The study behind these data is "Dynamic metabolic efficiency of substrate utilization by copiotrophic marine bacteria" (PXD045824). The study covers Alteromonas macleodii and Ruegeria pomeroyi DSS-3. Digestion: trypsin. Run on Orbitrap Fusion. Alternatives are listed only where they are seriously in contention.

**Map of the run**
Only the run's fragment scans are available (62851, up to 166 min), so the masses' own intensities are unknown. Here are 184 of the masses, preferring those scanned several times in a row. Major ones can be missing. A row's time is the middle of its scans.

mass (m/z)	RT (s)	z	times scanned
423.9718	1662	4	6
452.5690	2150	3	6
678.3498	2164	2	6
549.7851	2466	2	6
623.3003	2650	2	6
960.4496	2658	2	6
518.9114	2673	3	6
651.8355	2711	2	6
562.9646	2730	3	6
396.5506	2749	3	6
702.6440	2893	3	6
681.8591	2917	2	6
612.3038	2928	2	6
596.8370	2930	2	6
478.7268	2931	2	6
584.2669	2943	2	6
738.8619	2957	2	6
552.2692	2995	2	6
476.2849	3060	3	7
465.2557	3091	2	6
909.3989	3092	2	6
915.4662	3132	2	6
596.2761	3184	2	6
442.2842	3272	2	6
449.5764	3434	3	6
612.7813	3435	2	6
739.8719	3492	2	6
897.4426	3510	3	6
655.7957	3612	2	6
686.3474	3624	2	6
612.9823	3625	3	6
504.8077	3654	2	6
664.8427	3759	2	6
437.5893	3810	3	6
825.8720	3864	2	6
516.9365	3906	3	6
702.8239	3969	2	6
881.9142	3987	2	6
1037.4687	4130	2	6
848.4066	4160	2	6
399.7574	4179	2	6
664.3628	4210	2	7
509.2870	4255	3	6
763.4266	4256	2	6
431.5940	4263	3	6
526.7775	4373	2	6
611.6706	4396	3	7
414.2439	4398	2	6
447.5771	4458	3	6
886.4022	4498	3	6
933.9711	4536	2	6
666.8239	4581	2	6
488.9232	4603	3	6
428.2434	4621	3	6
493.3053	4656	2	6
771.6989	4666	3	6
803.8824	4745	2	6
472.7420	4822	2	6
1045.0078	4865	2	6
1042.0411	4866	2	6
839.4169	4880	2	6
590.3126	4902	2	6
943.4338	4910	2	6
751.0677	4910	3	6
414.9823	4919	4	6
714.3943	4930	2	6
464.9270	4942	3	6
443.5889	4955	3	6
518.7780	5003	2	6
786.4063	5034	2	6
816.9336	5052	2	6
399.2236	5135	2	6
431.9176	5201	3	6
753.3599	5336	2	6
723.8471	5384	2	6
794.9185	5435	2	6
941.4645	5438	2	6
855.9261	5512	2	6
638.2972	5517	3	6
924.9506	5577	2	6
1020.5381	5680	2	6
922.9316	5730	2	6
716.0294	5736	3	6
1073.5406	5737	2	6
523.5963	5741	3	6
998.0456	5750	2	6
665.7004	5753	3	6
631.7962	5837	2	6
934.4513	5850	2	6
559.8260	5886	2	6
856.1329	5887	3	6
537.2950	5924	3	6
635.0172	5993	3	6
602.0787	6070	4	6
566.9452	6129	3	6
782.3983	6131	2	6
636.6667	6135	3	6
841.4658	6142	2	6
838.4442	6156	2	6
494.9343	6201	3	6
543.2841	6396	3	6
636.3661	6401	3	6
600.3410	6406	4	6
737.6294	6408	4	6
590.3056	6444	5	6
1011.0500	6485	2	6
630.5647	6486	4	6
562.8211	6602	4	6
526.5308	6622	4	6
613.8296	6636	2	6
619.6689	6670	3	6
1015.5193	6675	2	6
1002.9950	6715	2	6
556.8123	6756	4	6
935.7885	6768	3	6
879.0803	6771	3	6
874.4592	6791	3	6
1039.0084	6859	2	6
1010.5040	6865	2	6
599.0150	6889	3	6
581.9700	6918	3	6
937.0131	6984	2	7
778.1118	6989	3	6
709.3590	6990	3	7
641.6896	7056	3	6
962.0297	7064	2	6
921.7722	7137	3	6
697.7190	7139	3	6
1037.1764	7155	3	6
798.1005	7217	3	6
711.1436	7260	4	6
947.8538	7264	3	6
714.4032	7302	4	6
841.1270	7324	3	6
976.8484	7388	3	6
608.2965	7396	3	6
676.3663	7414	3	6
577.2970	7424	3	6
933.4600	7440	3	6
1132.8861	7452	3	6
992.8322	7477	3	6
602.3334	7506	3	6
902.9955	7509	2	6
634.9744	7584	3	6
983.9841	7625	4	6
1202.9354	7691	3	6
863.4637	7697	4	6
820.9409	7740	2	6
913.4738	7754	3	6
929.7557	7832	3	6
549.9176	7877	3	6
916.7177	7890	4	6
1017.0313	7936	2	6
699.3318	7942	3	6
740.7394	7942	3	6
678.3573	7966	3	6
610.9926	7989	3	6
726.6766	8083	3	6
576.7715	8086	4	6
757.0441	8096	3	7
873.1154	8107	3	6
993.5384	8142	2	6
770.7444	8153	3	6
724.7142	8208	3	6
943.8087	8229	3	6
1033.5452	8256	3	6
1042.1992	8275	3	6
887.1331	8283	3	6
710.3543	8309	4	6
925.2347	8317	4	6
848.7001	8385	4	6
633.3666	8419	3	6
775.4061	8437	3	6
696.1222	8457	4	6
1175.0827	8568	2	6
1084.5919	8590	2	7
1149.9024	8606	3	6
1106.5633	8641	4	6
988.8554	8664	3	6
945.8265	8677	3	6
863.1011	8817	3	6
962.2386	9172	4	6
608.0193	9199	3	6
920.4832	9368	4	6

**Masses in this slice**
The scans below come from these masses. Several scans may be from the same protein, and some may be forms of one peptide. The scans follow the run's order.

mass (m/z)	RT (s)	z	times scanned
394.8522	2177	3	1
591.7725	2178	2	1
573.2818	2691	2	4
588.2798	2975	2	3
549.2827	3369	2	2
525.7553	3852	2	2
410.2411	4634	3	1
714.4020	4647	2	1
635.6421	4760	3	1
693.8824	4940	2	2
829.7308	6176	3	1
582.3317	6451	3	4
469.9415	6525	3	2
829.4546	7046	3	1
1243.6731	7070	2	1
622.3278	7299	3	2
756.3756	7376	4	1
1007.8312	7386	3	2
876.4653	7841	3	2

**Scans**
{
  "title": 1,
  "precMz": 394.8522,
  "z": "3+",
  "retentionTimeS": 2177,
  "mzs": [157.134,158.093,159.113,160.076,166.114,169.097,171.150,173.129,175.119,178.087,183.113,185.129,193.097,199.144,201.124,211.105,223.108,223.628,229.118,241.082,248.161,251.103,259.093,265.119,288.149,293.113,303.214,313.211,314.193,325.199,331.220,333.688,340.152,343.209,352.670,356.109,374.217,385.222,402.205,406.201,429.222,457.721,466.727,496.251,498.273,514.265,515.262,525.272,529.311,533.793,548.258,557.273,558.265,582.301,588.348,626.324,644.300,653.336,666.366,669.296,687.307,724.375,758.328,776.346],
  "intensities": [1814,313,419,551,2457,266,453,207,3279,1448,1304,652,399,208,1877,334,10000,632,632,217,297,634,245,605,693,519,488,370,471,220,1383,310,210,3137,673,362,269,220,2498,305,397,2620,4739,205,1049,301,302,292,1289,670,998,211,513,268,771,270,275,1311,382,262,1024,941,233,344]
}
Candidates, best first:
* SYEVEEDRR, very high
Matched peaks: 158.093 [y1-NH3]; 166.114 [y2 2+]; 175.119 [y1]; 201.124 [int EV-CO]; 223.108 [a2]; 223.628 [y3 2+]; 229.118 [int EV]; 241.082 [int EE-H2O]; 251.103 [b2]; 259.093 [int EE]; 265.119 [int YE-CO]; 288.149 [y4 2+]; 293.113 [int YE]; 313.211 [y2-H2O]; 314.193 [y2-NH3]; 331.220 [y2]; 352.670 [y5 2+]; 402.205 [y6 2+]; 429.222 [y3-NH3]; 457.721 [y7-H2O 2+]; 466.727 [y7 2+]; 548.258 [y8 2+]; 558.265 [y4-NH3]; 687.307 [y5-NH3]

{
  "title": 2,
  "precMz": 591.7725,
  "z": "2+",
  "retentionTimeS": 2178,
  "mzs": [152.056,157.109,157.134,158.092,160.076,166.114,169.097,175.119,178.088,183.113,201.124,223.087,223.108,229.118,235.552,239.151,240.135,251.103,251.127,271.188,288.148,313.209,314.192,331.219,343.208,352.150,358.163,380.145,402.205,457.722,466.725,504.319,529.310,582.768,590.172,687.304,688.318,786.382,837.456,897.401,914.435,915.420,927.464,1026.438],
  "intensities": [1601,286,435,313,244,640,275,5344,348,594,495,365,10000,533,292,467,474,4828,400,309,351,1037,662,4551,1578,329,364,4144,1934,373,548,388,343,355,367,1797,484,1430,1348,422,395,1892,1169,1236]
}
The same neutral mass as scan 1, at another charge and at about the same time. The peaks in common include that scan's b2, y1, y2, y4 2+, y6 2+ and y7 2+.
Candidates, best first:
* SYEVEEDRR, very high
Matched peaks: 157.109 [y1-H2O]; 158.092 [y1-NH3]; 175.119 [y1]; 201.124 [int EV-CO]; 223.108 [a2]; 229.118 [int EV]; 251.103 [b2]; 288.148 [y4 2+]; 313.209 [y2-H2O]; 314.192 [y2-NH3]; 331.219 [y2]; 352.150 [a3]; 358.163 [int EVE]; 380.145 [b3]; 402.205 [y6 2+]; 457.722 [y7-H2O 2+]; 466.725 [y7 2+]; 582.768 [parent-H2O 2+]; 687.304 [y5-NH3]; 914.435 [y7-H2O]; 915.420 [y7-NH3]

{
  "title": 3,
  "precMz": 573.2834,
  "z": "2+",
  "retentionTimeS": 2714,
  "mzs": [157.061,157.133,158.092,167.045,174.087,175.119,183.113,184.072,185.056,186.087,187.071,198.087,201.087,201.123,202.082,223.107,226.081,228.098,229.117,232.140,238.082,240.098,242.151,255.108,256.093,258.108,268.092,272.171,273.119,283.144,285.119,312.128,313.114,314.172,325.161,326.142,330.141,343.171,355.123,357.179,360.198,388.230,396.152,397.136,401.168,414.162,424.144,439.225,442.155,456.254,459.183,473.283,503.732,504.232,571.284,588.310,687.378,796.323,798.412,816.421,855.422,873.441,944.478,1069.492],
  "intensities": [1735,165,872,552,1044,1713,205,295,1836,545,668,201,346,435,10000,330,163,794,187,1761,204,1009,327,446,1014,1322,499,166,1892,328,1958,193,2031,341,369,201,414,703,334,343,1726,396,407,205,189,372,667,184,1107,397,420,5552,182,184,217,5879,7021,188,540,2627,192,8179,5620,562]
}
Candidates, best first:
* SNAGEVDLQGR, high
Matched peaks: 158.092 [y1-NH3]; 174.087 [a2]; 175.119 [y1]; 184.072 [b2-H2O]; 185.056 [b2-NH3]; 186.087 [int NA]; 187.071 [int GE]; 201.123 [int EV-CO]; 202.082 [b2]; 229.117 [int EV]; 232.140 [y2]; 240.098 [int AGE-H2O]; 242.151 [int LQ]; 255.108 [b3-H2O]; 256.093 [b3-NH3]; 258.108 [int AGE]; 273.119 [b3]; 312.128 [b4-H2O]; 313.114 [b4-NH3]; 330.141 [b4]; 343.171 [y3-NH3]; 357.179 [int DLQ]; 360.198 [y3]; 401.168 [int GEVD]; 442.155 [b5-NH3]; 456.254 [y4-NH3]; 459.183 [b5]; 473.283 [y4]; 571.284 [y5-NH3]; 588.310 [y5]; 687.378 [y6]; 798.412 [y7-H2O]; 816.421 [y7]; 873.441 [y8]; 944.478 [y9]

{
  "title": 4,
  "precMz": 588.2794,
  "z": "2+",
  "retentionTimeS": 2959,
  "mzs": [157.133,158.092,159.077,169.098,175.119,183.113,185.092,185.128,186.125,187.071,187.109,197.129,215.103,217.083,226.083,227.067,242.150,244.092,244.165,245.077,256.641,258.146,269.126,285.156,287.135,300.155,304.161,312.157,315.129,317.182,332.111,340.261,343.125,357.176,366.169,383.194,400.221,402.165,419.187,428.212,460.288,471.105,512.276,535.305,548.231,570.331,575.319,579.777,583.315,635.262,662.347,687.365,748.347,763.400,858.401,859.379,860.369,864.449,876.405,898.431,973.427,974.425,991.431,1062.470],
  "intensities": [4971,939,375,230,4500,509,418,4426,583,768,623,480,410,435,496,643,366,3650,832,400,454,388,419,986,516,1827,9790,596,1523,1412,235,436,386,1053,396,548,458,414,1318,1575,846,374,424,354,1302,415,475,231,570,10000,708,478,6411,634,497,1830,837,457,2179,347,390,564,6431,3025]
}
Candidates, best first:
* LADQLSEDER, very high
Matched peaks: 157.133 [a2]; 158.092 [y1-NH3]; 159.077 [int AD-CO]; 175.119 [y1]; 185.128 [b2]; 187.071 [int AD]; 217.083 [int SE]; 227.067 [int ED-H2O]; 242.150 [int QL]; 244.092 [int DQ]; 245.077 [int ED]; 287.135 [y2-NH3]; 300.155 [b3]; 304.161 [y2]; 315.129 [int ADQ]; 332.111 [int SED]; 357.176 [int DQL]; 400.221 [a4]; 402.165 [y3-NH3]; 419.187 [y3]; 428.212 [b4]; 548.231 [y4]; 635.262 [y5]; 748.347 [y6]; 858.401 [y7-H2O]; 859.379 [y7-NH3]; 876.405 [y7]; 973.427 [y8-H2O]; 991.431 [y8]; 1062.470 [y9]

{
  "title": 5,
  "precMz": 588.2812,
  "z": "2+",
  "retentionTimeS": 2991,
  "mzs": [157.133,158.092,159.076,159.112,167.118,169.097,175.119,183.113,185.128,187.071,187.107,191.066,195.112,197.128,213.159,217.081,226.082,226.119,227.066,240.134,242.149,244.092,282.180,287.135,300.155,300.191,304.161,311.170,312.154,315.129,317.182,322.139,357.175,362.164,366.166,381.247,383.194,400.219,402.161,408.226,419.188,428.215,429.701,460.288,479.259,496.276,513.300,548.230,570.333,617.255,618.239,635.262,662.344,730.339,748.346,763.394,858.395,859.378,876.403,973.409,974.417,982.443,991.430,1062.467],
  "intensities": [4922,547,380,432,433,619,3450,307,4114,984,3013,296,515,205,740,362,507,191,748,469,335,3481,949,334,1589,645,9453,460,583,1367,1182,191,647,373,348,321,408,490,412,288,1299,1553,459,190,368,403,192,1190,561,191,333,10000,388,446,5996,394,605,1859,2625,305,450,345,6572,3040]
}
Same precursor as scan 4. The peaks in common include that scan's y2, y3, y4, y5, y6, y7, y8 and y9.
Candidates, best first:
* LADQLSEDER, very high
Matched peaks: 157.133 [a2]; 158.092 [y1-NH3]; 159.076 [int AD-CO]; 167.118 [b2-H2O]; 175.119 [y1]; 185.128 [b2]; 187.071 [int AD]; 217.081 [int SE]; 242.149 [int QL]; 244.092 [int DQ]; 287.135 [y2-NH3]; 300.155 [b3]; 304.161 [y2]; 315.129 [int ADQ]; 357.175 [int DQL]; 366.166 [y6-NH3 2+]; 400.219 [a4]; 402.161 [y3-NH3]; 419.188 [y3]; 428.215 [b4]; 429.701 [y7-H2O 2+]; 548.230 [y4]; 617.255 [y5-H2O]; 618.239 [y5-NH3]; 635.262 [y5]; 730.339 [y6-H2O]; 748.346 [y6]; 858.395 [y7-H2O]; 859.378 [y7-NH3]; 876.403 [y7]; 991.430 [y8]; 1062.467 [y9]

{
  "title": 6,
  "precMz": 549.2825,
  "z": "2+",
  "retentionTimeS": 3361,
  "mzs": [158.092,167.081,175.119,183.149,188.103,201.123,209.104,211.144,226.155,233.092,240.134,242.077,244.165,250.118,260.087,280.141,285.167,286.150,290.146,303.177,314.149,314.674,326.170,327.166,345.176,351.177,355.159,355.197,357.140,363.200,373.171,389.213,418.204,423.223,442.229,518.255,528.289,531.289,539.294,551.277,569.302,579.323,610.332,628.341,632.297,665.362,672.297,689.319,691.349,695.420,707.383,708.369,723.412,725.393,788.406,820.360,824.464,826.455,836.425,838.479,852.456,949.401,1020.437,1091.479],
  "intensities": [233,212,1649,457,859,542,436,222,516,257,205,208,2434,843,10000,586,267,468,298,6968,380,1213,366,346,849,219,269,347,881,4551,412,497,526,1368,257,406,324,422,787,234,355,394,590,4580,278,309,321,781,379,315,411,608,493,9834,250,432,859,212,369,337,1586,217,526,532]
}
Candidates, best first:
* SGDLPPIDQR, very high
Matched peaks: 158.092 [y1-NH3]; 175.119 [y1]; 183.149 [int LP-CO]; 211.144 [int LP]; 242.077 [b3-H2O]; 260.087 [b3]; 285.167 [y2-H2O]; 286.150 [y2-NH3]; 303.177 [y2]; 314.674 [y5 2+]; 326.170 [int DLP]; 345.176 [a4]; 355.159 [b4-H2O]; 363.200 [y6 2+]; 373.171 [b4]; 418.204 [y3]; 423.223 [int DLPP]; 531.289 [y4]; 551.277 [int PPIDQ]; 610.332 [y5-H2O]; 628.341 [y5]; 707.383 [y6-H2O]; 708.369 [y6-NH3]; 725.393 [y6]; 838.479 [y7]

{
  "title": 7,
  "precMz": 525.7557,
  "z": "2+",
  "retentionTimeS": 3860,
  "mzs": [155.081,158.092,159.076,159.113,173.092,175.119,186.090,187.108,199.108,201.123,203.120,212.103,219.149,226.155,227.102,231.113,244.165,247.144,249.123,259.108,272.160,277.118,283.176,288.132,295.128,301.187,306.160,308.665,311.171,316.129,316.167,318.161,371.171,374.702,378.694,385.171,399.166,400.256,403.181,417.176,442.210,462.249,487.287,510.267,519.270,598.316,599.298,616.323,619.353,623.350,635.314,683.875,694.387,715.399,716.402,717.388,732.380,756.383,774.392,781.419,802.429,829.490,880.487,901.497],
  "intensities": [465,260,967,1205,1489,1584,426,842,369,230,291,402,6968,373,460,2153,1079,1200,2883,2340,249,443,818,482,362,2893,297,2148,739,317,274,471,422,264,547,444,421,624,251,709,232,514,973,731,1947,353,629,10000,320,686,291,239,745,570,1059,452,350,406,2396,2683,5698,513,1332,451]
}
Candidates, best first:
* EFGTPGGVMR, very high
Matched peaks: 158.092 [y1-NH3]; 175.119 [y1]; 212.103 [int PGG]; 249.123 [a2]; 259.108 [b2-H2O]; 277.118 [b2]; 306.160 [y2]; 308.665 [y6 2+]; 311.171 [int PGGV]; 316.129 [b3-H2O]; 378.694 [y8-H2O 2+]; 417.176 [b4-H2O]; 442.210 [int PGGVM]; 462.249 [y4]; 519.270 [y5]; 599.298 [y6-NH3]; 616.323 [y6]; 756.383 [y8-H2O]; 774.392 [y8]
Likely interfering peptide: FVSVESVGPK, 2+, precursor 524.79. Ions: 244.165 [y2]; 247.144 [b2]; 301.187 [y3]; 400.256 [y4]; 487.287 [y5]; 715.399 [y7]; 802.429 [y8]; 901.497 [y9]

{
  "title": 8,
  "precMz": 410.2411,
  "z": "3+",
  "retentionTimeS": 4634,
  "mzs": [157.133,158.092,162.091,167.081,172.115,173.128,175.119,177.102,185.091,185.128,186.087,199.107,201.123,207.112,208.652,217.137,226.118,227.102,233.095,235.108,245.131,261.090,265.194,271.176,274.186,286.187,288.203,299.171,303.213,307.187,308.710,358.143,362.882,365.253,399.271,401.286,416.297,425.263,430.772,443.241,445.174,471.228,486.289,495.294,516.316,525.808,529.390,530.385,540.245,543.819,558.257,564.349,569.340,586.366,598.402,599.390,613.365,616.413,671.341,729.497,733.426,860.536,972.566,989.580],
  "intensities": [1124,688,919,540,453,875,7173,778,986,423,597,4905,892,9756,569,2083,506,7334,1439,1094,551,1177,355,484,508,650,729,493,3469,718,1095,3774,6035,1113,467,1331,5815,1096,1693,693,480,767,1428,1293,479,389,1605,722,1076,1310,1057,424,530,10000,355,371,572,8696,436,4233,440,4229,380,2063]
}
Candidates, best first:
* AAPEMISIIKR, very high
Matched peaks: 158.092 [y1-NH3]; 173.128 [int IS-CO]; 175.119 [y1]; 199.107 [int PE-CO]; 201.123 [int IS]; 208.652 [y3 2+]; 217.137 [int MI-CO]; 227.102 [int PE]; 233.095 [int EM-CO]; 245.131 [int MI]; 261.090 [int EM]; 265.194 [y4 2+]; 286.187 [y2-NH3]; 303.213 [y2]; 308.710 [y5 2+]; 358.143 [int PEM]; 362.882 [y9 3+]; 365.253 [y6 2+]; 399.271 [y3-NH3]; 416.297 [y3]; 430.772 [y7 2+]; 471.228 [int PEMI]; 486.289 [y8-H2O 2+]; 495.294 [y8 2+]; 543.819 [y9 2+]; 558.257 [int PEMIS]; 598.402 [y5-H2O]; 599.390 [y5-NH3]; 616.413 [y5]; 671.341 [int PEMISI]; 729.497 [y6]; 860.536 [y7]; 989.580 [y8]

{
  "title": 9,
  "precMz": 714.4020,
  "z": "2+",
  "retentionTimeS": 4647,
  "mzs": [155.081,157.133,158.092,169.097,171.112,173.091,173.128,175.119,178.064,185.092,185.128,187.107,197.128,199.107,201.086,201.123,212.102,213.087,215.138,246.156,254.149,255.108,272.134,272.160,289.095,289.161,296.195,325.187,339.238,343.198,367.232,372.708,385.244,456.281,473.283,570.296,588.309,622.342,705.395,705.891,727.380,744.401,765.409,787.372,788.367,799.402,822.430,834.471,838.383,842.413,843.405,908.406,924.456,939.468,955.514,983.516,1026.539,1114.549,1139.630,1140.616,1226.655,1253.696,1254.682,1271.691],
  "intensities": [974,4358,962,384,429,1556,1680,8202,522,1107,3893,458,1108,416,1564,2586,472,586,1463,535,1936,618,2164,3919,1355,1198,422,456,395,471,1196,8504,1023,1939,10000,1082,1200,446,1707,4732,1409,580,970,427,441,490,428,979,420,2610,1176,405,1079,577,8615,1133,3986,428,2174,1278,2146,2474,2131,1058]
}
Candidates, best first:
* ALSLAIDRDAINR, very high
Matched peaks: 157.133 [a2]; 158.092 [y1-NH3]; 173.128 [int LS-CO]; 175.119 [y1]; 185.128 [b2]; 201.123 [int LS]; 254.149 [b3-H2O]; 272.134 [y2-NH3]; 272.160 [b3]; 289.161 [y2]; 367.232 [b4-H2O]; 372.708 [y6 2+]; 385.244 [b4]; 456.281 [b5]; 473.283 [y4]; 570.296 [y5-H2O]; 588.309 [y5]; 622.342 [y11 2+]; 705.395 [parent-H2O 2+]; 705.891 [parent-NH3 2+]; 727.380 [y6-NH3]; 842.413 [y7-NH3]; 955.514 [b9]; 1226.655 [y11-NH3]

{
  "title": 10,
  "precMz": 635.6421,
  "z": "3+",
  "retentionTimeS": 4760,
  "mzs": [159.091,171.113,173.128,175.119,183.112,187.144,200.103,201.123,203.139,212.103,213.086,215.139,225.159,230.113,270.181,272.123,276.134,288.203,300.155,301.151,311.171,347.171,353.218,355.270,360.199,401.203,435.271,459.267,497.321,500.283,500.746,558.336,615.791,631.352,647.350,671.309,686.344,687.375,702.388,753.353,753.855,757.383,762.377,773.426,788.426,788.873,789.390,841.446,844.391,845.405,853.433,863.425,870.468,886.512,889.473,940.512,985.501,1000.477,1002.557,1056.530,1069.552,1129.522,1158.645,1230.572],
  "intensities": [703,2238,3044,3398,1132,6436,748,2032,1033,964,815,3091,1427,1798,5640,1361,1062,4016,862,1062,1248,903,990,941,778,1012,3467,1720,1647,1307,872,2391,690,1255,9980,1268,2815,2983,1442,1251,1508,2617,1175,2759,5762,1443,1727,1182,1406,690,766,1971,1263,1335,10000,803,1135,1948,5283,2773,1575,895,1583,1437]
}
Candidates, best first:
* VTQAFQTEHTDPDIFR, very high
Matched peaks: 173.128 [a2]; 175.119 [y1]; 183.112 [b2-H2O]; 201.123 [b2]; 301.151 [int TQA]; 311.171 [b3-H2O]; 347.171 [int QAF]; 435.271 [y3]; 500.746 [y8 2+]; 615.791 [y10 2+]; 647.350 [y5]; 671.309 [y11-NH3 2+]; 753.353 [y12 2+]; 753.855 [y12 2+ 13C]; 762.377 [y6]; 788.873 [y13 2+]; 844.391 [y14-NH3 2+]; 863.425 [y7]; 1000.477 [y8]; 1129.522 [y9]; 1230.572 [y10]

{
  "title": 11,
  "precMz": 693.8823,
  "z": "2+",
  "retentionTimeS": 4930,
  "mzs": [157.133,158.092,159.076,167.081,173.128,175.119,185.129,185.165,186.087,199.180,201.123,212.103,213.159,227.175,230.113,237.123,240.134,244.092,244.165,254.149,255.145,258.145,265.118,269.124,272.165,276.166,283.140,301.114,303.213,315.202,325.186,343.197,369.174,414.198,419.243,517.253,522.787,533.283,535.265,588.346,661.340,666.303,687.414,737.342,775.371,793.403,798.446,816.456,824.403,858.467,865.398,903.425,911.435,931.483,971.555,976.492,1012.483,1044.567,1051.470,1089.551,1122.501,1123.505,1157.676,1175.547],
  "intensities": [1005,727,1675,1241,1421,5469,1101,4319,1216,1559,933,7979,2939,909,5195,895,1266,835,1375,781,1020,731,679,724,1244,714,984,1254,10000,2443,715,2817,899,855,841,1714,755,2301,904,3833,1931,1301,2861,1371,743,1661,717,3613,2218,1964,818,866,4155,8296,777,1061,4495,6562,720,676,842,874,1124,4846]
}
Candidates, best first:
* ASALLDEVGLDKR, very high
Matched peaks: 157.133 [int AL-CO]; 158.092 [y1-NH3]; 159.076 [b2]; 175.119 [y1]; 185.129 [int AL]; 199.180 [int LL-CO]; 212.103 [b3-H2O]; 227.175 [int LL]; 230.113 [b3]; 303.213 [y2]; 315.202 [a4]; 325.186 [b4-H2O]; 343.197 [b4]; 522.787 [y9 2+]; 588.346 [y5]; 687.414 [y6]; 798.446 [y7-H2O]; 816.456 [y7]; 931.483 [y8]; 1044.567 [y9]
Likely interfering peptide: GTVAMNPNGIAADQAMC(cam)VTR, 3+, precursor 692.99. Ions: 258.145 [b3]; 276.166 [y2]; 535.265 [y4]; 666.303 [y5]; 737.342 [y6]; 865.398 [y7]; 1051.470 [y9]; 1122.501 [y10]

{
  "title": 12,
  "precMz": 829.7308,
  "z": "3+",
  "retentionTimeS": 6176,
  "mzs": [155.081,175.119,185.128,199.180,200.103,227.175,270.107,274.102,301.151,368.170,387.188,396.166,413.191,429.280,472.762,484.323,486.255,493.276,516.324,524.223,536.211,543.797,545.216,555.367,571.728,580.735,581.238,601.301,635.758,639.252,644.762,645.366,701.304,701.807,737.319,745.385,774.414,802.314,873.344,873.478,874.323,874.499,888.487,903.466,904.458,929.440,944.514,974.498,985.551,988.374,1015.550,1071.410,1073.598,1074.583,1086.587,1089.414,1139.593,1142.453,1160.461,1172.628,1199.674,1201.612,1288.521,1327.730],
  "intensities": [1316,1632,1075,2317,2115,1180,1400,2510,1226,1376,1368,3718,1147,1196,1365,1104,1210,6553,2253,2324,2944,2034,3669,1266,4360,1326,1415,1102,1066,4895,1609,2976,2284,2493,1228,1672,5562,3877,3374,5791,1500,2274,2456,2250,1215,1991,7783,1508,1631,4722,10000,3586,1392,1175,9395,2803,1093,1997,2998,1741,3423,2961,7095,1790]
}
Candidates, best first:
* (pyro)-QFHQDYADTAQLAAAVEENRVK, very high
Matched peaks: 185.128 [int LA]; 200.103 [int AQ]; 301.151 [int TAQ]; 368.170 [a3]; 396.166 [b3]; 413.191 [int FHQ]; 472.762 [y8 2+]; 516.324 [y4]; 524.223 [b4]; 536.211 [b9-H2O 2+]; 543.797 [y10 2+]; 545.216 [b9 2+]; 571.728 [b10-H2O 2+]; 580.735 [b10 2+]; 581.238 [b10 2+ 13C]; 635.758 [b11-H2O 2+]; 639.252 [b5]; 644.762 [b11 2+]; 645.366 [y5]; 701.304 [b12 2+]; 701.807 [b12 2+ 13C]; 774.414 [y6]; 802.314 [b6]; 873.344 [b7]; 873.478 [y7]; 944.514 [y8]; 988.374 [b8]; 1015.550 [y9]; 1071.410 [b9-H2O]; 1086.587 [y10]; 1089.414 [b9]; 1142.453 [b10-H2O]; 1160.461 [b10]; 1199.674 [y11]; 1288.521 [b11]; 1327.730 [y12]
Likely interfering peptide: SADLVVVAPATADLMGK, 2+, precursor 829.44. Ions: 274.102 [b3]; 387.188 [b4]; 486.255 [b5]; 974.498 [y10]; 1172.628 [y12]

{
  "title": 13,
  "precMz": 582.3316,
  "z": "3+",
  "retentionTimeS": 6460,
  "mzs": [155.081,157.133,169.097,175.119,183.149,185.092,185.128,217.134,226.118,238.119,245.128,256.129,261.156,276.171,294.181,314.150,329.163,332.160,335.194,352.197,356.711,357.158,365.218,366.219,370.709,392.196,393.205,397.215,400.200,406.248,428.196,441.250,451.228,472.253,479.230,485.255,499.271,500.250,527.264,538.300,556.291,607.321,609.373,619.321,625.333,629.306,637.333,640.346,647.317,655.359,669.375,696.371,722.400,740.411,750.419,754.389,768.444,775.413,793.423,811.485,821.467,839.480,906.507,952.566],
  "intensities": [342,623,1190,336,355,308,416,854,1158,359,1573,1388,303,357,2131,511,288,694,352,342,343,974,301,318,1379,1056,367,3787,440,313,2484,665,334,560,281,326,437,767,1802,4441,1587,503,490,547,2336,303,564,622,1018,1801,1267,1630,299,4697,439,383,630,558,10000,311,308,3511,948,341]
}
Candidates, best first:
* LAKPGAMAVLPASPFFK, very high
Matched peaks: 155.081 [int PG]; 157.133 [a2]; 169.097 [int PA]; 185.092 [int SP]; 185.128 [b2]; 217.134 [int PF-CO]; 226.118 [int PGA]; 238.119 [int PAS-H2O]; 245.128 [int PF]; 256.129 [int PAS]; 261.156 [b6-NH3 2+]; 276.171 [y2-H2O]; 294.181 [y2]; 314.150 [int SPF-H2O]; 332.160 [int SPF]; 335.194 [b7 2+]; 357.158 [int PGAM]; 370.709 [b8 2+]; 392.196 [int PFF]; 397.215 [y7 2+]; 428.196 [int PGAMA]; 441.250 [y3]; 479.230 [int SPFF]; 500.250 [int PASPF]; 527.264 [int PGAMAV]; 538.300 [y4]; 607.321 [y5-H2O]; 625.333 [y5]; 647.317 [int PASPFF]; 669.375 [b7]; 696.371 [y6]; 722.400 [b8-H2O]; 740.411 [b8]; 775.413 [y7-H2O]; 793.423 [y7]; 811.485 [a9]; 821.467 [b9-H2O]; 839.480 [b9]; 906.507 [y8]; 952.566 [b10]

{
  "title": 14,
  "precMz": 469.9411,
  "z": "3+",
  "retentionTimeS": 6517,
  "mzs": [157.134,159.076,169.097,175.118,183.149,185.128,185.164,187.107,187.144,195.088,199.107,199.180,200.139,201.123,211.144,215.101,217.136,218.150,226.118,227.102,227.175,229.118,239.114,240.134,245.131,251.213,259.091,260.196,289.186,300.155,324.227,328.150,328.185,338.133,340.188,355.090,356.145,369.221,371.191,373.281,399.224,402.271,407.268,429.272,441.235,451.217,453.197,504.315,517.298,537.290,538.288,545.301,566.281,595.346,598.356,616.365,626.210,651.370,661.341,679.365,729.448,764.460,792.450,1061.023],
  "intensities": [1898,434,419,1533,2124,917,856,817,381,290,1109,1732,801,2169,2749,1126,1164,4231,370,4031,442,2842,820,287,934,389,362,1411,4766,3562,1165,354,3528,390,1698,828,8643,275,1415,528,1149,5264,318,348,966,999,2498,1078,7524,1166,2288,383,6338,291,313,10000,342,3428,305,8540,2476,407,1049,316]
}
Candidates, best first:
* IPEEPLIVDLAAK, very high
Matched peaks: 157.134 [int LA-CO]; 183.149 [a2]; 185.128 [int LA]; 187.107 [int VD-CO]; 199.107 [int PE-CO]; 199.180 [int LI-CO]; 200.139 [y2-H2O]; 201.123 [y2-NH3]; 211.144 [b2]; 215.101 [int VD]; 218.150 [y2]; 227.102 [int PE]; 227.175 [int LI]; 229.118 [int DL]; 259.091 [int EE]; 289.186 [y3]; 300.155 [int DLA]; 324.227 [int PLI]; 328.185 [int IVD]; 338.133 [int PEE-H2O]; 340.188 [b3]; 356.145 [int PEE]; 371.191 [int DLAA]; 399.224 [int VDLA]; 402.271 [y4]; 451.217 [b4-H2O]; 453.197 [int PEEP]; 517.298 [y5]; 538.288 [a5]; 566.281 [b5]; 598.356 [y6-H2O]; 616.365 [y6]; 651.370 [a6]; 679.365 [b6]; 729.448 [y7]; 792.450 [b7]

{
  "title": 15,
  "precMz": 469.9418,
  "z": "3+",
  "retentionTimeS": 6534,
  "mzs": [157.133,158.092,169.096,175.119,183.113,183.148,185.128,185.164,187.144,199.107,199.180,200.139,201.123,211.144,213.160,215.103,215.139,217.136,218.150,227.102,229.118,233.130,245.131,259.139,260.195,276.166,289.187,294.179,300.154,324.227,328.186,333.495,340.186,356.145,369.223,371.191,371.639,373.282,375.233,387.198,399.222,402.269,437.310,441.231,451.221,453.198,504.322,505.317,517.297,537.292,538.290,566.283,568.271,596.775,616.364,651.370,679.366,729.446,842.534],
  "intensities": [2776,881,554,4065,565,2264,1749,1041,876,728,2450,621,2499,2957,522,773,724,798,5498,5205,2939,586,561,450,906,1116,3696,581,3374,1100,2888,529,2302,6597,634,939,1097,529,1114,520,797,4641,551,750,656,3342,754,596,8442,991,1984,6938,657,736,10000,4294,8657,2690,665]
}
The same precursor as scan 14 and at about the same time. Shared peaks include scan 14's b5, b6, y2, y3, y4, y5, y6 and y7.
Candidates, best first:
* IPEEPLIVDLAAK, very high
Matched peaks: 157.133 [int LA-CO]; 183.148 [a2]; 185.128 [int LA]; 185.164 [int IV-CO]; 199.107 [int PE-CO]; 200.139 [y2-H2O]; 201.123 [y2-NH3]; 211.144 [b2]; 213.160 [int IV]; 215.103 [int VD]; 218.150 [y2]; 227.102 [int PE]; 229.118 [int DL]; 289.187 [y3]; 300.154 [int DLA]; 324.227 [int PLI]; 328.186 [int IVD]; 340.186 [b3]; 356.145 [int PEE]; 371.191 [int DLAA]; 399.222 [int VDLA]; 402.269 [y4]; 451.221 [b4-H2O]; 453.198 [int PEEP]; 517.297 [y5]; 538.290 [a5]; 566.283 [b5]; 616.364 [y6]; 651.370 [a6]; 679.366 [b6]; 729.446 [y7]; 842.534 [y8]

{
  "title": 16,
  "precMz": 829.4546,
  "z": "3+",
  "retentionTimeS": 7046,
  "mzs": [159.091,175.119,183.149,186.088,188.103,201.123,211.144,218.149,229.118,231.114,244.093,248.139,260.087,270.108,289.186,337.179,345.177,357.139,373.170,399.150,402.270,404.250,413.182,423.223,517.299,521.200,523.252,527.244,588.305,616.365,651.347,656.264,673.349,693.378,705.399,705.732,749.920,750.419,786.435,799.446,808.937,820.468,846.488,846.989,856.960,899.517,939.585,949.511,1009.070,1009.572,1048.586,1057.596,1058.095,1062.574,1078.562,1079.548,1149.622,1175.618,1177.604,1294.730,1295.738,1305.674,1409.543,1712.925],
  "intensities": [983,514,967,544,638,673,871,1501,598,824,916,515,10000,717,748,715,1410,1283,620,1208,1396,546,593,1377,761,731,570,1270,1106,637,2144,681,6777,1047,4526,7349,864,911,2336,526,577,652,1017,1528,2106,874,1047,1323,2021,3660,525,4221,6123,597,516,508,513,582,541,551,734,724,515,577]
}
Compared with scan 15, this peptide measures about 1078.54 Da heavier. Shared peaks include scan 15's y2, y3, y4, y5 and y6.
Candidates, best first:
* SGDLPPIDQRIPEEPLIVDLAAK, very high
Matched peaks: 201.123 [y2-NH3]; 218.149 [y2]; 260.087 [b3]; 289.186 [y3]; 345.177 [a4]; 373.170 [b4]; 402.270 [y4]; 423.223 [int DLPP]; 517.299 [y5]; 588.305 [b11-NH3 2+]; 616.365 [y6]; 846.488 [y15 2+]; 846.989 [y15 2+ 13C]; 939.585 [y9]; 1009.070 [y18 2+]; 1009.572 [y18 2+ 13C]; 1048.586 [y19-H2O 2+]; 1057.596 [y19 2+]; 1058.095 [y19 2+ 13C]; 1079.548 [b10]; 1175.618 [b11-NH3]; 1294.730 [y12]; 1295.738 [y12 13C]
Likely interfering peptide: QFDFM(ox)SPWEGADYILPGDEKK, 3+, precursor 830.38. Ions: 404.250 [y3]; 673.349 [y6]; 786.435 [y7]; 899.517 [y8]; 1062.574 [y9]; 1177.604 [y10]; 1305.674 [y12]

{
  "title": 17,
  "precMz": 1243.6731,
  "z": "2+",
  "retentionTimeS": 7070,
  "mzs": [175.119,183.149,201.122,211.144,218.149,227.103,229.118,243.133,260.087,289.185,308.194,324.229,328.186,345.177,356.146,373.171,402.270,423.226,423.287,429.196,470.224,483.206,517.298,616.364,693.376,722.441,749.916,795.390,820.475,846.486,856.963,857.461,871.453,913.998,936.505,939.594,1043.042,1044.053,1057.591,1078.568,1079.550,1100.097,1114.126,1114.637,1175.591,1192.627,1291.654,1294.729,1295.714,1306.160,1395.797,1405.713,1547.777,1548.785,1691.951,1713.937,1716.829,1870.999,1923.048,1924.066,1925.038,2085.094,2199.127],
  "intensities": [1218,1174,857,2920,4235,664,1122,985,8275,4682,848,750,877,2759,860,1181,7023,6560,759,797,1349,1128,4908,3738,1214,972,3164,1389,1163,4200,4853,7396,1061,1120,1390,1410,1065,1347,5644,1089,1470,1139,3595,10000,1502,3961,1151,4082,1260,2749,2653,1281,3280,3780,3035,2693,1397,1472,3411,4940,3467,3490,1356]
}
The same neutral mass as scan 16, in a different charge state and at about the same time. Shared peaks include that scan's y3, y4, y5, y6, y9, y12, y15 2+ and y19 2+.
Candidates, best first:
* SGDLPPIDQRIPEEPLIVDLAAK, very high
Matched peaks: 183.149 [int LP-CO]; 201.122 [y2-NH3]; 211.144 [int LP]; 218.149 [y2]; 227.103 [int PE]; 229.118 [int DL]; 260.087 [b3]; 289.185 [y3]; 308.194 [int LPP]; 324.229 [int PLI]; 328.186 [int IVD]; 345.177 [a4]; 356.146 [int PEE]; 373.171 [b4]; 402.270 [y4]; 423.226 [int DLPP]; 470.224 [b5]; 517.298 [y5]; 616.364 [y6]; 795.390 [b8]; 846.486 [y15 2+]; 939.594 [y9]; 1043.042 [b19 2+]; 1057.591 [y19 2+]; 1079.550 [b10]; 1114.126 [y20 2+]; 1175.591 [b11-NH3]; 1192.627 [b11]; 1294.729 [y12]; 1547.777 [b14]; 1548.785 [b14 13C]; 1691.951 [y15]; 1870.999 [b17]; 2085.094 [b19]

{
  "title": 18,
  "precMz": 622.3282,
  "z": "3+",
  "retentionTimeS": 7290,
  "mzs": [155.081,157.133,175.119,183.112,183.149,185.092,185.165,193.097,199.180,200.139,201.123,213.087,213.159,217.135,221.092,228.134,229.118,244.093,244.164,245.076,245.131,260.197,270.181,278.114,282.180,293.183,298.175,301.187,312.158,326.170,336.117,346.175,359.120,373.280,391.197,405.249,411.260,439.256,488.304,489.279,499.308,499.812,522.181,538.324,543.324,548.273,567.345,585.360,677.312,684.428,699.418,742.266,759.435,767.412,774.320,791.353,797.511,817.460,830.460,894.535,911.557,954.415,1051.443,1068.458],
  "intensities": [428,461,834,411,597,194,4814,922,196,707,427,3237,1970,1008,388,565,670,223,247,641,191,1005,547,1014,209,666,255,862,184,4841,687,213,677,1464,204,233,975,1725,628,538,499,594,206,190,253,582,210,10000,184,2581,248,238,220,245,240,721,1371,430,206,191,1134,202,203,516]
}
Candidates, best first:
* LVGYDENYNLVPDLLK, very high
Matched peaks: 185.092 [int PD-CO]; 185.165 [a2]; 193.097 [int GY-CO]; 200.139 [int NL-CO]; 201.123 [int DL-CO]; 213.087 [int PD]; 213.159 [b2]; 221.092 [int GY]; 228.134 [int NL]; 229.118 [int DL]; 244.093 [int EN]; 245.076 [int DE]; 260.197 [y2]; 270.181 [b3]; 278.114 [int NY]; 293.183 [y5 2+]; 326.170 [int PDL]; 336.117 [int GYD]; 359.120 [int DEN]; 373.280 [y3]; 391.197 [int YNL]; 439.256 [int PDLL]; 488.304 [y4]; 522.181 [int YDEN]; 548.273 [b5]; 567.345 [y5-H2O]; 585.360 [y5]; 677.312 [b6]; 684.428 [y6]; 774.320 [b7-NH3]; 791.353 [b7]; 797.511 [y7]; 894.535 [y8-NH3]; 911.557 [y8]; 954.415 [b8]; 1051.443 [b9-NH3]; 1068.458 [b9]

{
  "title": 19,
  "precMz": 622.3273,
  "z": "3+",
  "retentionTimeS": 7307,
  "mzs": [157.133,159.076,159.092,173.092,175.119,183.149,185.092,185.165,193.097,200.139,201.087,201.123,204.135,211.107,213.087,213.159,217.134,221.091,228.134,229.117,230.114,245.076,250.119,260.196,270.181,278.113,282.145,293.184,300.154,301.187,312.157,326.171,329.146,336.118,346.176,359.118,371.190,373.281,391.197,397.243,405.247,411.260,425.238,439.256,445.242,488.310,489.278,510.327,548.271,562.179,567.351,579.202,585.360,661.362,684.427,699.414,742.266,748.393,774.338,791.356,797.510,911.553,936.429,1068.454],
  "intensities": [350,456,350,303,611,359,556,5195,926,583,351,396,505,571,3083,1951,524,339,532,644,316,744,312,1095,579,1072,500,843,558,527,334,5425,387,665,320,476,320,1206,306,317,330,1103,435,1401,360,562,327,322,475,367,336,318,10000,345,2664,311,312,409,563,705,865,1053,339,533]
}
Same precursor as scan 18 and at about the same time. The peaks in common include that scan's y2, y3, y4, y5, y5 2+, y6, y7 and y8.
Candidates, best first:
* LVGYDENYNLVPDLLK, very high
Matched peaks: 185.092 [int PD-CO]; 185.165 [a2]; 193.097 [int GY-CO]; 200.139 [int NL-CO]; 201.123 [int DL-CO]; 213.087 [int PD]; 213.159 [b2]; 221.091 [int GY]; 228.134 [int NL]; 229.117 [int DL]; 245.076 [int DE]; 250.119 [int NY-CO]; 260.196 [y2]; 270.181 [b3]; 278.113 [int NY]; 293.184 [y5 2+]; 312.157 [int VPD]; 326.171 [int PDL]; 336.118 [int GYD]; 359.118 [int DEN]; 373.281 [y3]; 391.197 [int YNL]; 425.238 [int LVPD]; 439.256 [int PDLL]; 488.310 [y4]; 548.271 [b5]; 567.351 [y5-H2O]; 585.360 [y5]; 684.427 [y6]; 791.356 [b7]; 797.510 [y7]; 911.553 [y8]; 1068.454 [b9]

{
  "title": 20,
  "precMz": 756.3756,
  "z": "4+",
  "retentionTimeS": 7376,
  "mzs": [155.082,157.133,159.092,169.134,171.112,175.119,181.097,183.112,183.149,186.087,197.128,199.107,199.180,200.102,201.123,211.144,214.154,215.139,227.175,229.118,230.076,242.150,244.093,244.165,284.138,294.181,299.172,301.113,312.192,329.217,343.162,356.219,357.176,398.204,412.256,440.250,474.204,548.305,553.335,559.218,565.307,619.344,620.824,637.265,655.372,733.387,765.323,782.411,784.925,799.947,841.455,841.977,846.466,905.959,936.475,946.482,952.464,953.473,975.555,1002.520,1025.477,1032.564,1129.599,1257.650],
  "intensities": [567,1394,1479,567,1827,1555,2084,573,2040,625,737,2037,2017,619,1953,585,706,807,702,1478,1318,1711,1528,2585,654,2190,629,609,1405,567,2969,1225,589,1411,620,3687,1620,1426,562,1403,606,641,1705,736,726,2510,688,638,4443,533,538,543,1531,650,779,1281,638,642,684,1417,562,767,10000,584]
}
Candidates, best first:
* LDNMYQFDNAQLPTLQPWINASEGKK with an M+1 precursor, high
Matched peaks: 159.092 [immonium W]; 171.112 [int PT-CO]; 181.097 [int PT-H2O]; 183.149 [int LP-CO]; 186.087 [int NA]; 197.128 [int TL-H2O]; 199.107 [int PT]; 200.102 [int AQ]; 201.123 [a2]; 211.144 [int LP]; 214.154 [int QL-CO]; 215.139 [int TL]; 229.118 [b2]; 230.076 [int DN]; 242.150 [int QL]; 284.138 [int PW]; 294.181 [int LPT-H2O]; 299.172 [int INA]; 301.113 [int DNA]; 312.192 [int LPT]; 343.162 [b3]; 440.250 [int QLPT]; 474.204 [b4]; 548.305 [y5]; 565.307 [y10 2+]; 619.344 [y6]; 620.824 [y11-NH3 2+]; 637.265 [b5]; 733.387 [y7]; 765.323 [b6]; 784.925 [y14 2+]; 841.455 [y15 2+]; 846.466 [y8]; 1032.564 [y9]; 1129.599 [y10]; 1257.650 [y11]

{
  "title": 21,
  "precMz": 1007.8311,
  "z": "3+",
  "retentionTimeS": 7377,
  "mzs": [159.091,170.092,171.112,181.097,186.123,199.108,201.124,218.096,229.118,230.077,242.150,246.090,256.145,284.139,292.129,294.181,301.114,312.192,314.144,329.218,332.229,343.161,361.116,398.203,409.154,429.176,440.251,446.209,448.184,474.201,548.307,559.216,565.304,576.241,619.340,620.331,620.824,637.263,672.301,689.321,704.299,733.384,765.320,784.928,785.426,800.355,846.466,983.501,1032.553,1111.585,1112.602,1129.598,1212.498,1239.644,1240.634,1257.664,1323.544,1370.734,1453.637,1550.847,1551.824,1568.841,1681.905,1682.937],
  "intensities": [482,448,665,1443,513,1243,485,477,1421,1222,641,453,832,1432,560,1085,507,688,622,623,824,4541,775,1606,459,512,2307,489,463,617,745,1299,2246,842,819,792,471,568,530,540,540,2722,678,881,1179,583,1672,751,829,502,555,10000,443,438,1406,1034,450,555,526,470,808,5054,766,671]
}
Candidates, best first:
* LDNMYQFDNAQLPTLQPWINASEGKK, very high
Matched peaks: 159.091 [immonium W]; 171.112 [int PT-CO]; 181.097 [int PT-H2O]; 186.123 [int GK]; 199.108 [int PT]; 201.124 [a2]; 218.096 [int NM-CO]; 229.118 [b2]; 230.077 [int DN]; 242.150 [int QL]; 246.090 [int NM]; 256.145 [int PW-CO]; 284.139 [int PW]; 292.129 [int YQ]; 294.181 [int LPT-H2O]; 301.114 [int DNA]; 312.192 [int LPT]; 314.144 [int NAQ]; 332.229 [y3]; 343.161 [b3]; 361.116 [int DNM]; 409.154 [int NMY]; 429.176 [int DNAQ]; 440.251 [int QLPT]; 446.209 [a4]; 448.184 [int FDNA]; 474.201 [b4]; 548.307 [y5]; 565.304 [y10 2+]; 619.340 [y6]; 620.331 [y11-H2O 2+]; 620.824 [y11-NH3 2+]; 637.263 [b5]; 733.384 [y7]; 765.320 [b6]; 784.928 [y14 2+]; 785.426 [y14 2+ 13C]; 846.466 [y8]; 1032.553 [y9]; 1111.585 [y10-H2O]; 1129.598 [y10]; 1212.498 [b10]; 1239.644 [y11-H2O]; 1240.634 [y11-NH3]; 1257.664 [y11]; 1323.544 [b11-NH3]; 1370.734 [y12]; 1453.637 [b12]; 1550.847 [y14-H2O]; 1551.824 [y14-NH3]; 1568.841 [y14]

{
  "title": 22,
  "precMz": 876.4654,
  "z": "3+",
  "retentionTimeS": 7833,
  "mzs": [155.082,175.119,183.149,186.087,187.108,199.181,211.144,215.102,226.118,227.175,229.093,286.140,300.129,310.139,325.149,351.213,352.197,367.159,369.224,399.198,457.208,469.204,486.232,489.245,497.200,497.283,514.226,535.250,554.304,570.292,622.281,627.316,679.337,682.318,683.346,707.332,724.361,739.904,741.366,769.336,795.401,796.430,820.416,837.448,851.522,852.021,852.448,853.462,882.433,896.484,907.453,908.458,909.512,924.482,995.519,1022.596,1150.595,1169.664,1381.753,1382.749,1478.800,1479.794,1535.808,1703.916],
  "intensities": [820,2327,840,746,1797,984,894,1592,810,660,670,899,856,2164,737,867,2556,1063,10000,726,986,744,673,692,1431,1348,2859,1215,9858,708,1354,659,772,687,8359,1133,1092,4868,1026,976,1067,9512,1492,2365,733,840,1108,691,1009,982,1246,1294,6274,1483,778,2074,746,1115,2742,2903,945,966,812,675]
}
Candidates, best first:
* DVANNPLLSPAGPPDFLLIEGQPPR, very high
Matched peaks: 155.082 [int GP]; 175.119 [y1]; 183.149 [int PL-CO]; 186.087 [int AN]; 187.108 [a2]; 199.181 [int LL-CO]; 211.144 [int PL]; 215.102 [b2]; 226.118 [int QP]; 227.175 [int LL]; 229.093 [int NN]; 286.140 [b3]; 300.129 [int ANN]; 310.139 [int PPD]; 351.213 [y3-H2O]; 352.197 [y3-NH3]; 367.159 [int GPPD]; 369.224 [y3]; 399.198 [int VANN]; 457.208 [int PPDF]; 486.232 [a5]; 497.200 [b5-NH3]; 497.283 [y4]; 514.226 [b5]; 535.250 [int PAGPPD]; 554.304 [y5]; 570.292 [int PPDFL]; 683.346 [y6]; 707.332 [b7-NH3]; 724.361 [b7]; 739.904 [y13 2+]; 796.430 [y7]; 820.416 [b8-NH3]; 837.448 [b8]; 896.484 [a9]; 907.453 [b9-NH3]; 908.458 [b9-NH3 13C]; 909.512 [y8]; 924.482 [b9]; 1022.596 [y9]; 1169.664 [y10]; 1381.753 [y12]; 1382.749 [y12 13C]; 1478.800 [y13]; 1479.794 [y13 13C]; 1535.808 [y14]; 1703.916 [y16]

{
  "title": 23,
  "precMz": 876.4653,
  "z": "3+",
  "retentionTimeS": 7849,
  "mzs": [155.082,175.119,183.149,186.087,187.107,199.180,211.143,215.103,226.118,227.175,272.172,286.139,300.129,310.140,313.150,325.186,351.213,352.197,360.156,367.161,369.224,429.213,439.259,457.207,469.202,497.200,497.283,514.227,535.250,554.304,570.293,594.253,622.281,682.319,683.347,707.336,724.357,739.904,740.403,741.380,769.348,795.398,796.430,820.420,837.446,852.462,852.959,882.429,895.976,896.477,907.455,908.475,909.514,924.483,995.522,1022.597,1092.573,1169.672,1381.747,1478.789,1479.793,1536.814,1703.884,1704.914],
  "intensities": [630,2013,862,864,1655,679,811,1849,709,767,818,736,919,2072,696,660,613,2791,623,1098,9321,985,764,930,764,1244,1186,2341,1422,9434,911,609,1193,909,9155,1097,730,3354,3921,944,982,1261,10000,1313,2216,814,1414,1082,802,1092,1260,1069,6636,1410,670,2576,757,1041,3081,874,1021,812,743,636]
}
The same precursor as scan 22 and at about the same time. The peaks in common include scan 22's y6, y7, y8, y9, y10, y12, y13 and y13 2+.
Candidates, best first:
* DVANNPLLSPAGPPDFLLIEGQPPR, very high
Matched peaks: 155.082 [int GP]; 175.119 [y1]; 183.149 [int PL-CO]; 186.087 [int AN]; 187.107 [a2]; 199.180 [int LL-CO]; 211.143 [int PL]; 215.103 [b2]; 226.118 [int QP]; 227.175 [int LL]; 272.172 [y2]; 286.139 [b3]; 300.129 [int ANN]; 310.140 [int PPD]; 313.150 [int SPAG]; 325.186 [int NPL]; 351.213 [y3-H2O]; 352.197 [y3-NH3]; 360.156 [int PDF]; 367.161 [int GPPD]; 369.224 [y3]; 457.207 [int PPDF]; 497.200 [b5-NH3]; 497.283 [y4]; 514.227 [b5]; 535.250 [int PAGPPD]; 554.304 [y5]; 570.293 [int PPDFL]; 594.253 [b6-NH3]; 683.347 [y6]; 707.336 [b7-NH3]; 724.357 [b7]; 739.904 [y13 2+]; 740.403 [y13 2+ 13C]; 796.430 [y7]; 820.420 [b8-NH3]; 837.446 [b8]; 852.462 [y16 2+]; 852.959 [y16 2+ 13C]; 895.976 [y17 2+]; 896.477 [a9]; 907.455 [b9-NH3]; 909.514 [y8]; 924.483 [b9]; 1022.597 [y9]; 1092.573 [b11]; 1169.672 [y10]; 1381.747 [y12]; 1478.789 [y13]; 1479.793 [y13 13C]

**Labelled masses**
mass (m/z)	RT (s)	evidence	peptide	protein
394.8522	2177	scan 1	SYEVEEDRR	Oligopeptide ABC transporter, periplasmic oligopeptide-binding protein (Q5LVY4)
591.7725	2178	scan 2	SYEVEEDRR	Oligopeptide ABC transporter, periplasmic oligopeptide-binding protein (Q5LVY4)
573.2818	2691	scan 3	SNAGEVDLQGR	Oligopeptide ABC transporter, periplasmic oligopeptide-binding protein (Q5LVY4)
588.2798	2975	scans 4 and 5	LADQLSEDER	gcdH
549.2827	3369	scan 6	SGDLPPIDQR	Oligopeptide ABC transporter, periplasmic oligopeptide-binding protein (Q5LVY4)
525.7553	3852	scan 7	EFGTPGGVMR	Oligopeptide ABC transporter, periplasmic oligopeptide-binding protein (Q5LVY4)
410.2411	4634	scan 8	AAPEMISIIKR	gcdH
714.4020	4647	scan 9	ALSLAIDRDAINR	Oligopeptide ABC transporter, periplasmic oligopeptide-binding protein (Q5LVY4)
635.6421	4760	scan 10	VTQAFQTEHTDPDIFR	gcdH
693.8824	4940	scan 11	ASALLDEVGLDKR	Oligopeptide ABC transporter, periplasmic oligopeptide-binding protein (Q5LVY4)
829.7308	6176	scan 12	(pyro)-QFHQDYADTAQLAAAVEENRVK	Oligopeptide ABC transporter, periplasmic oligopeptide-binding protein (Q5LVY4)
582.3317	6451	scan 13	LAKPGAMAVLPASPFFK	Oligopeptide ABC transporter, periplasmic oligopeptide-binding protein (Q5LVY4)
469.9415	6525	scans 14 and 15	IPEEPLIVDLAAK	Oligopeptide ABC transporter, periplasmic oligopeptide-binding protein (Q5LVY4)
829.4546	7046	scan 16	SGDLPPIDQRIPEEPLIVDLAAK	Oligopeptide ABC transporter, periplasmic oligopeptide-binding protein (Q5LVY4)
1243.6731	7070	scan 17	SGDLPPIDQRIPEEPLIVDLAAK	Oligopeptide ABC transporter, periplasmic oligopeptide-binding protein (Q5LVY4)
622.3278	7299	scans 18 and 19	LVGYDENYNLVPDLLK	Oligopeptide ABC transporter, periplasmic oligopeptide-binding protein (Q5LVY4)
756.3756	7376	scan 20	LDNMYQFDNAQLPTLQPWINASEGKK with an M+1 precursor	Oligopeptide ABC transporter, periplasmic oligopeptide-binding protein (Q5LVY4)
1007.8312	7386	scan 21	LDNMYQFDNAQLPTLQPWINASEGKK	Oligopeptide ABC transporter, periplasmic oligopeptide-binding protein (Q5LVY4)
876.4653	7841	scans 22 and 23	DVANNPLLSPAGPPDFLLIEGQPPR	Oligopeptide ABC transporter, periplasmic oligopeptide-binding protein (Q5LVY4)

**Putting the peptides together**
- Scans 1, 2, 3, 6, 7, 9, 11, 12, 13, 14, 15, 16, 17, 18, 19, 20, 21, 22 and 23: 13 peptides of Oligopeptide ABC transporter, periplasmic oligopeptide-binding protein (SPO0560, Q5LVY4). These scans cover residues 43-65, 68-77, 97-121, 149-173, 214-235, 244-269, 310-320, 377-389, 395-411 and 426-438 of its 638 residues.
- Scans 4, 5, 8 and 10: 3 peptides of glutaryl-CoA dehydrogenase (ETF) (gcdH, Q5LS15). These scans cover residues 28-37, 55-70 and 335-345 of its 408 residues.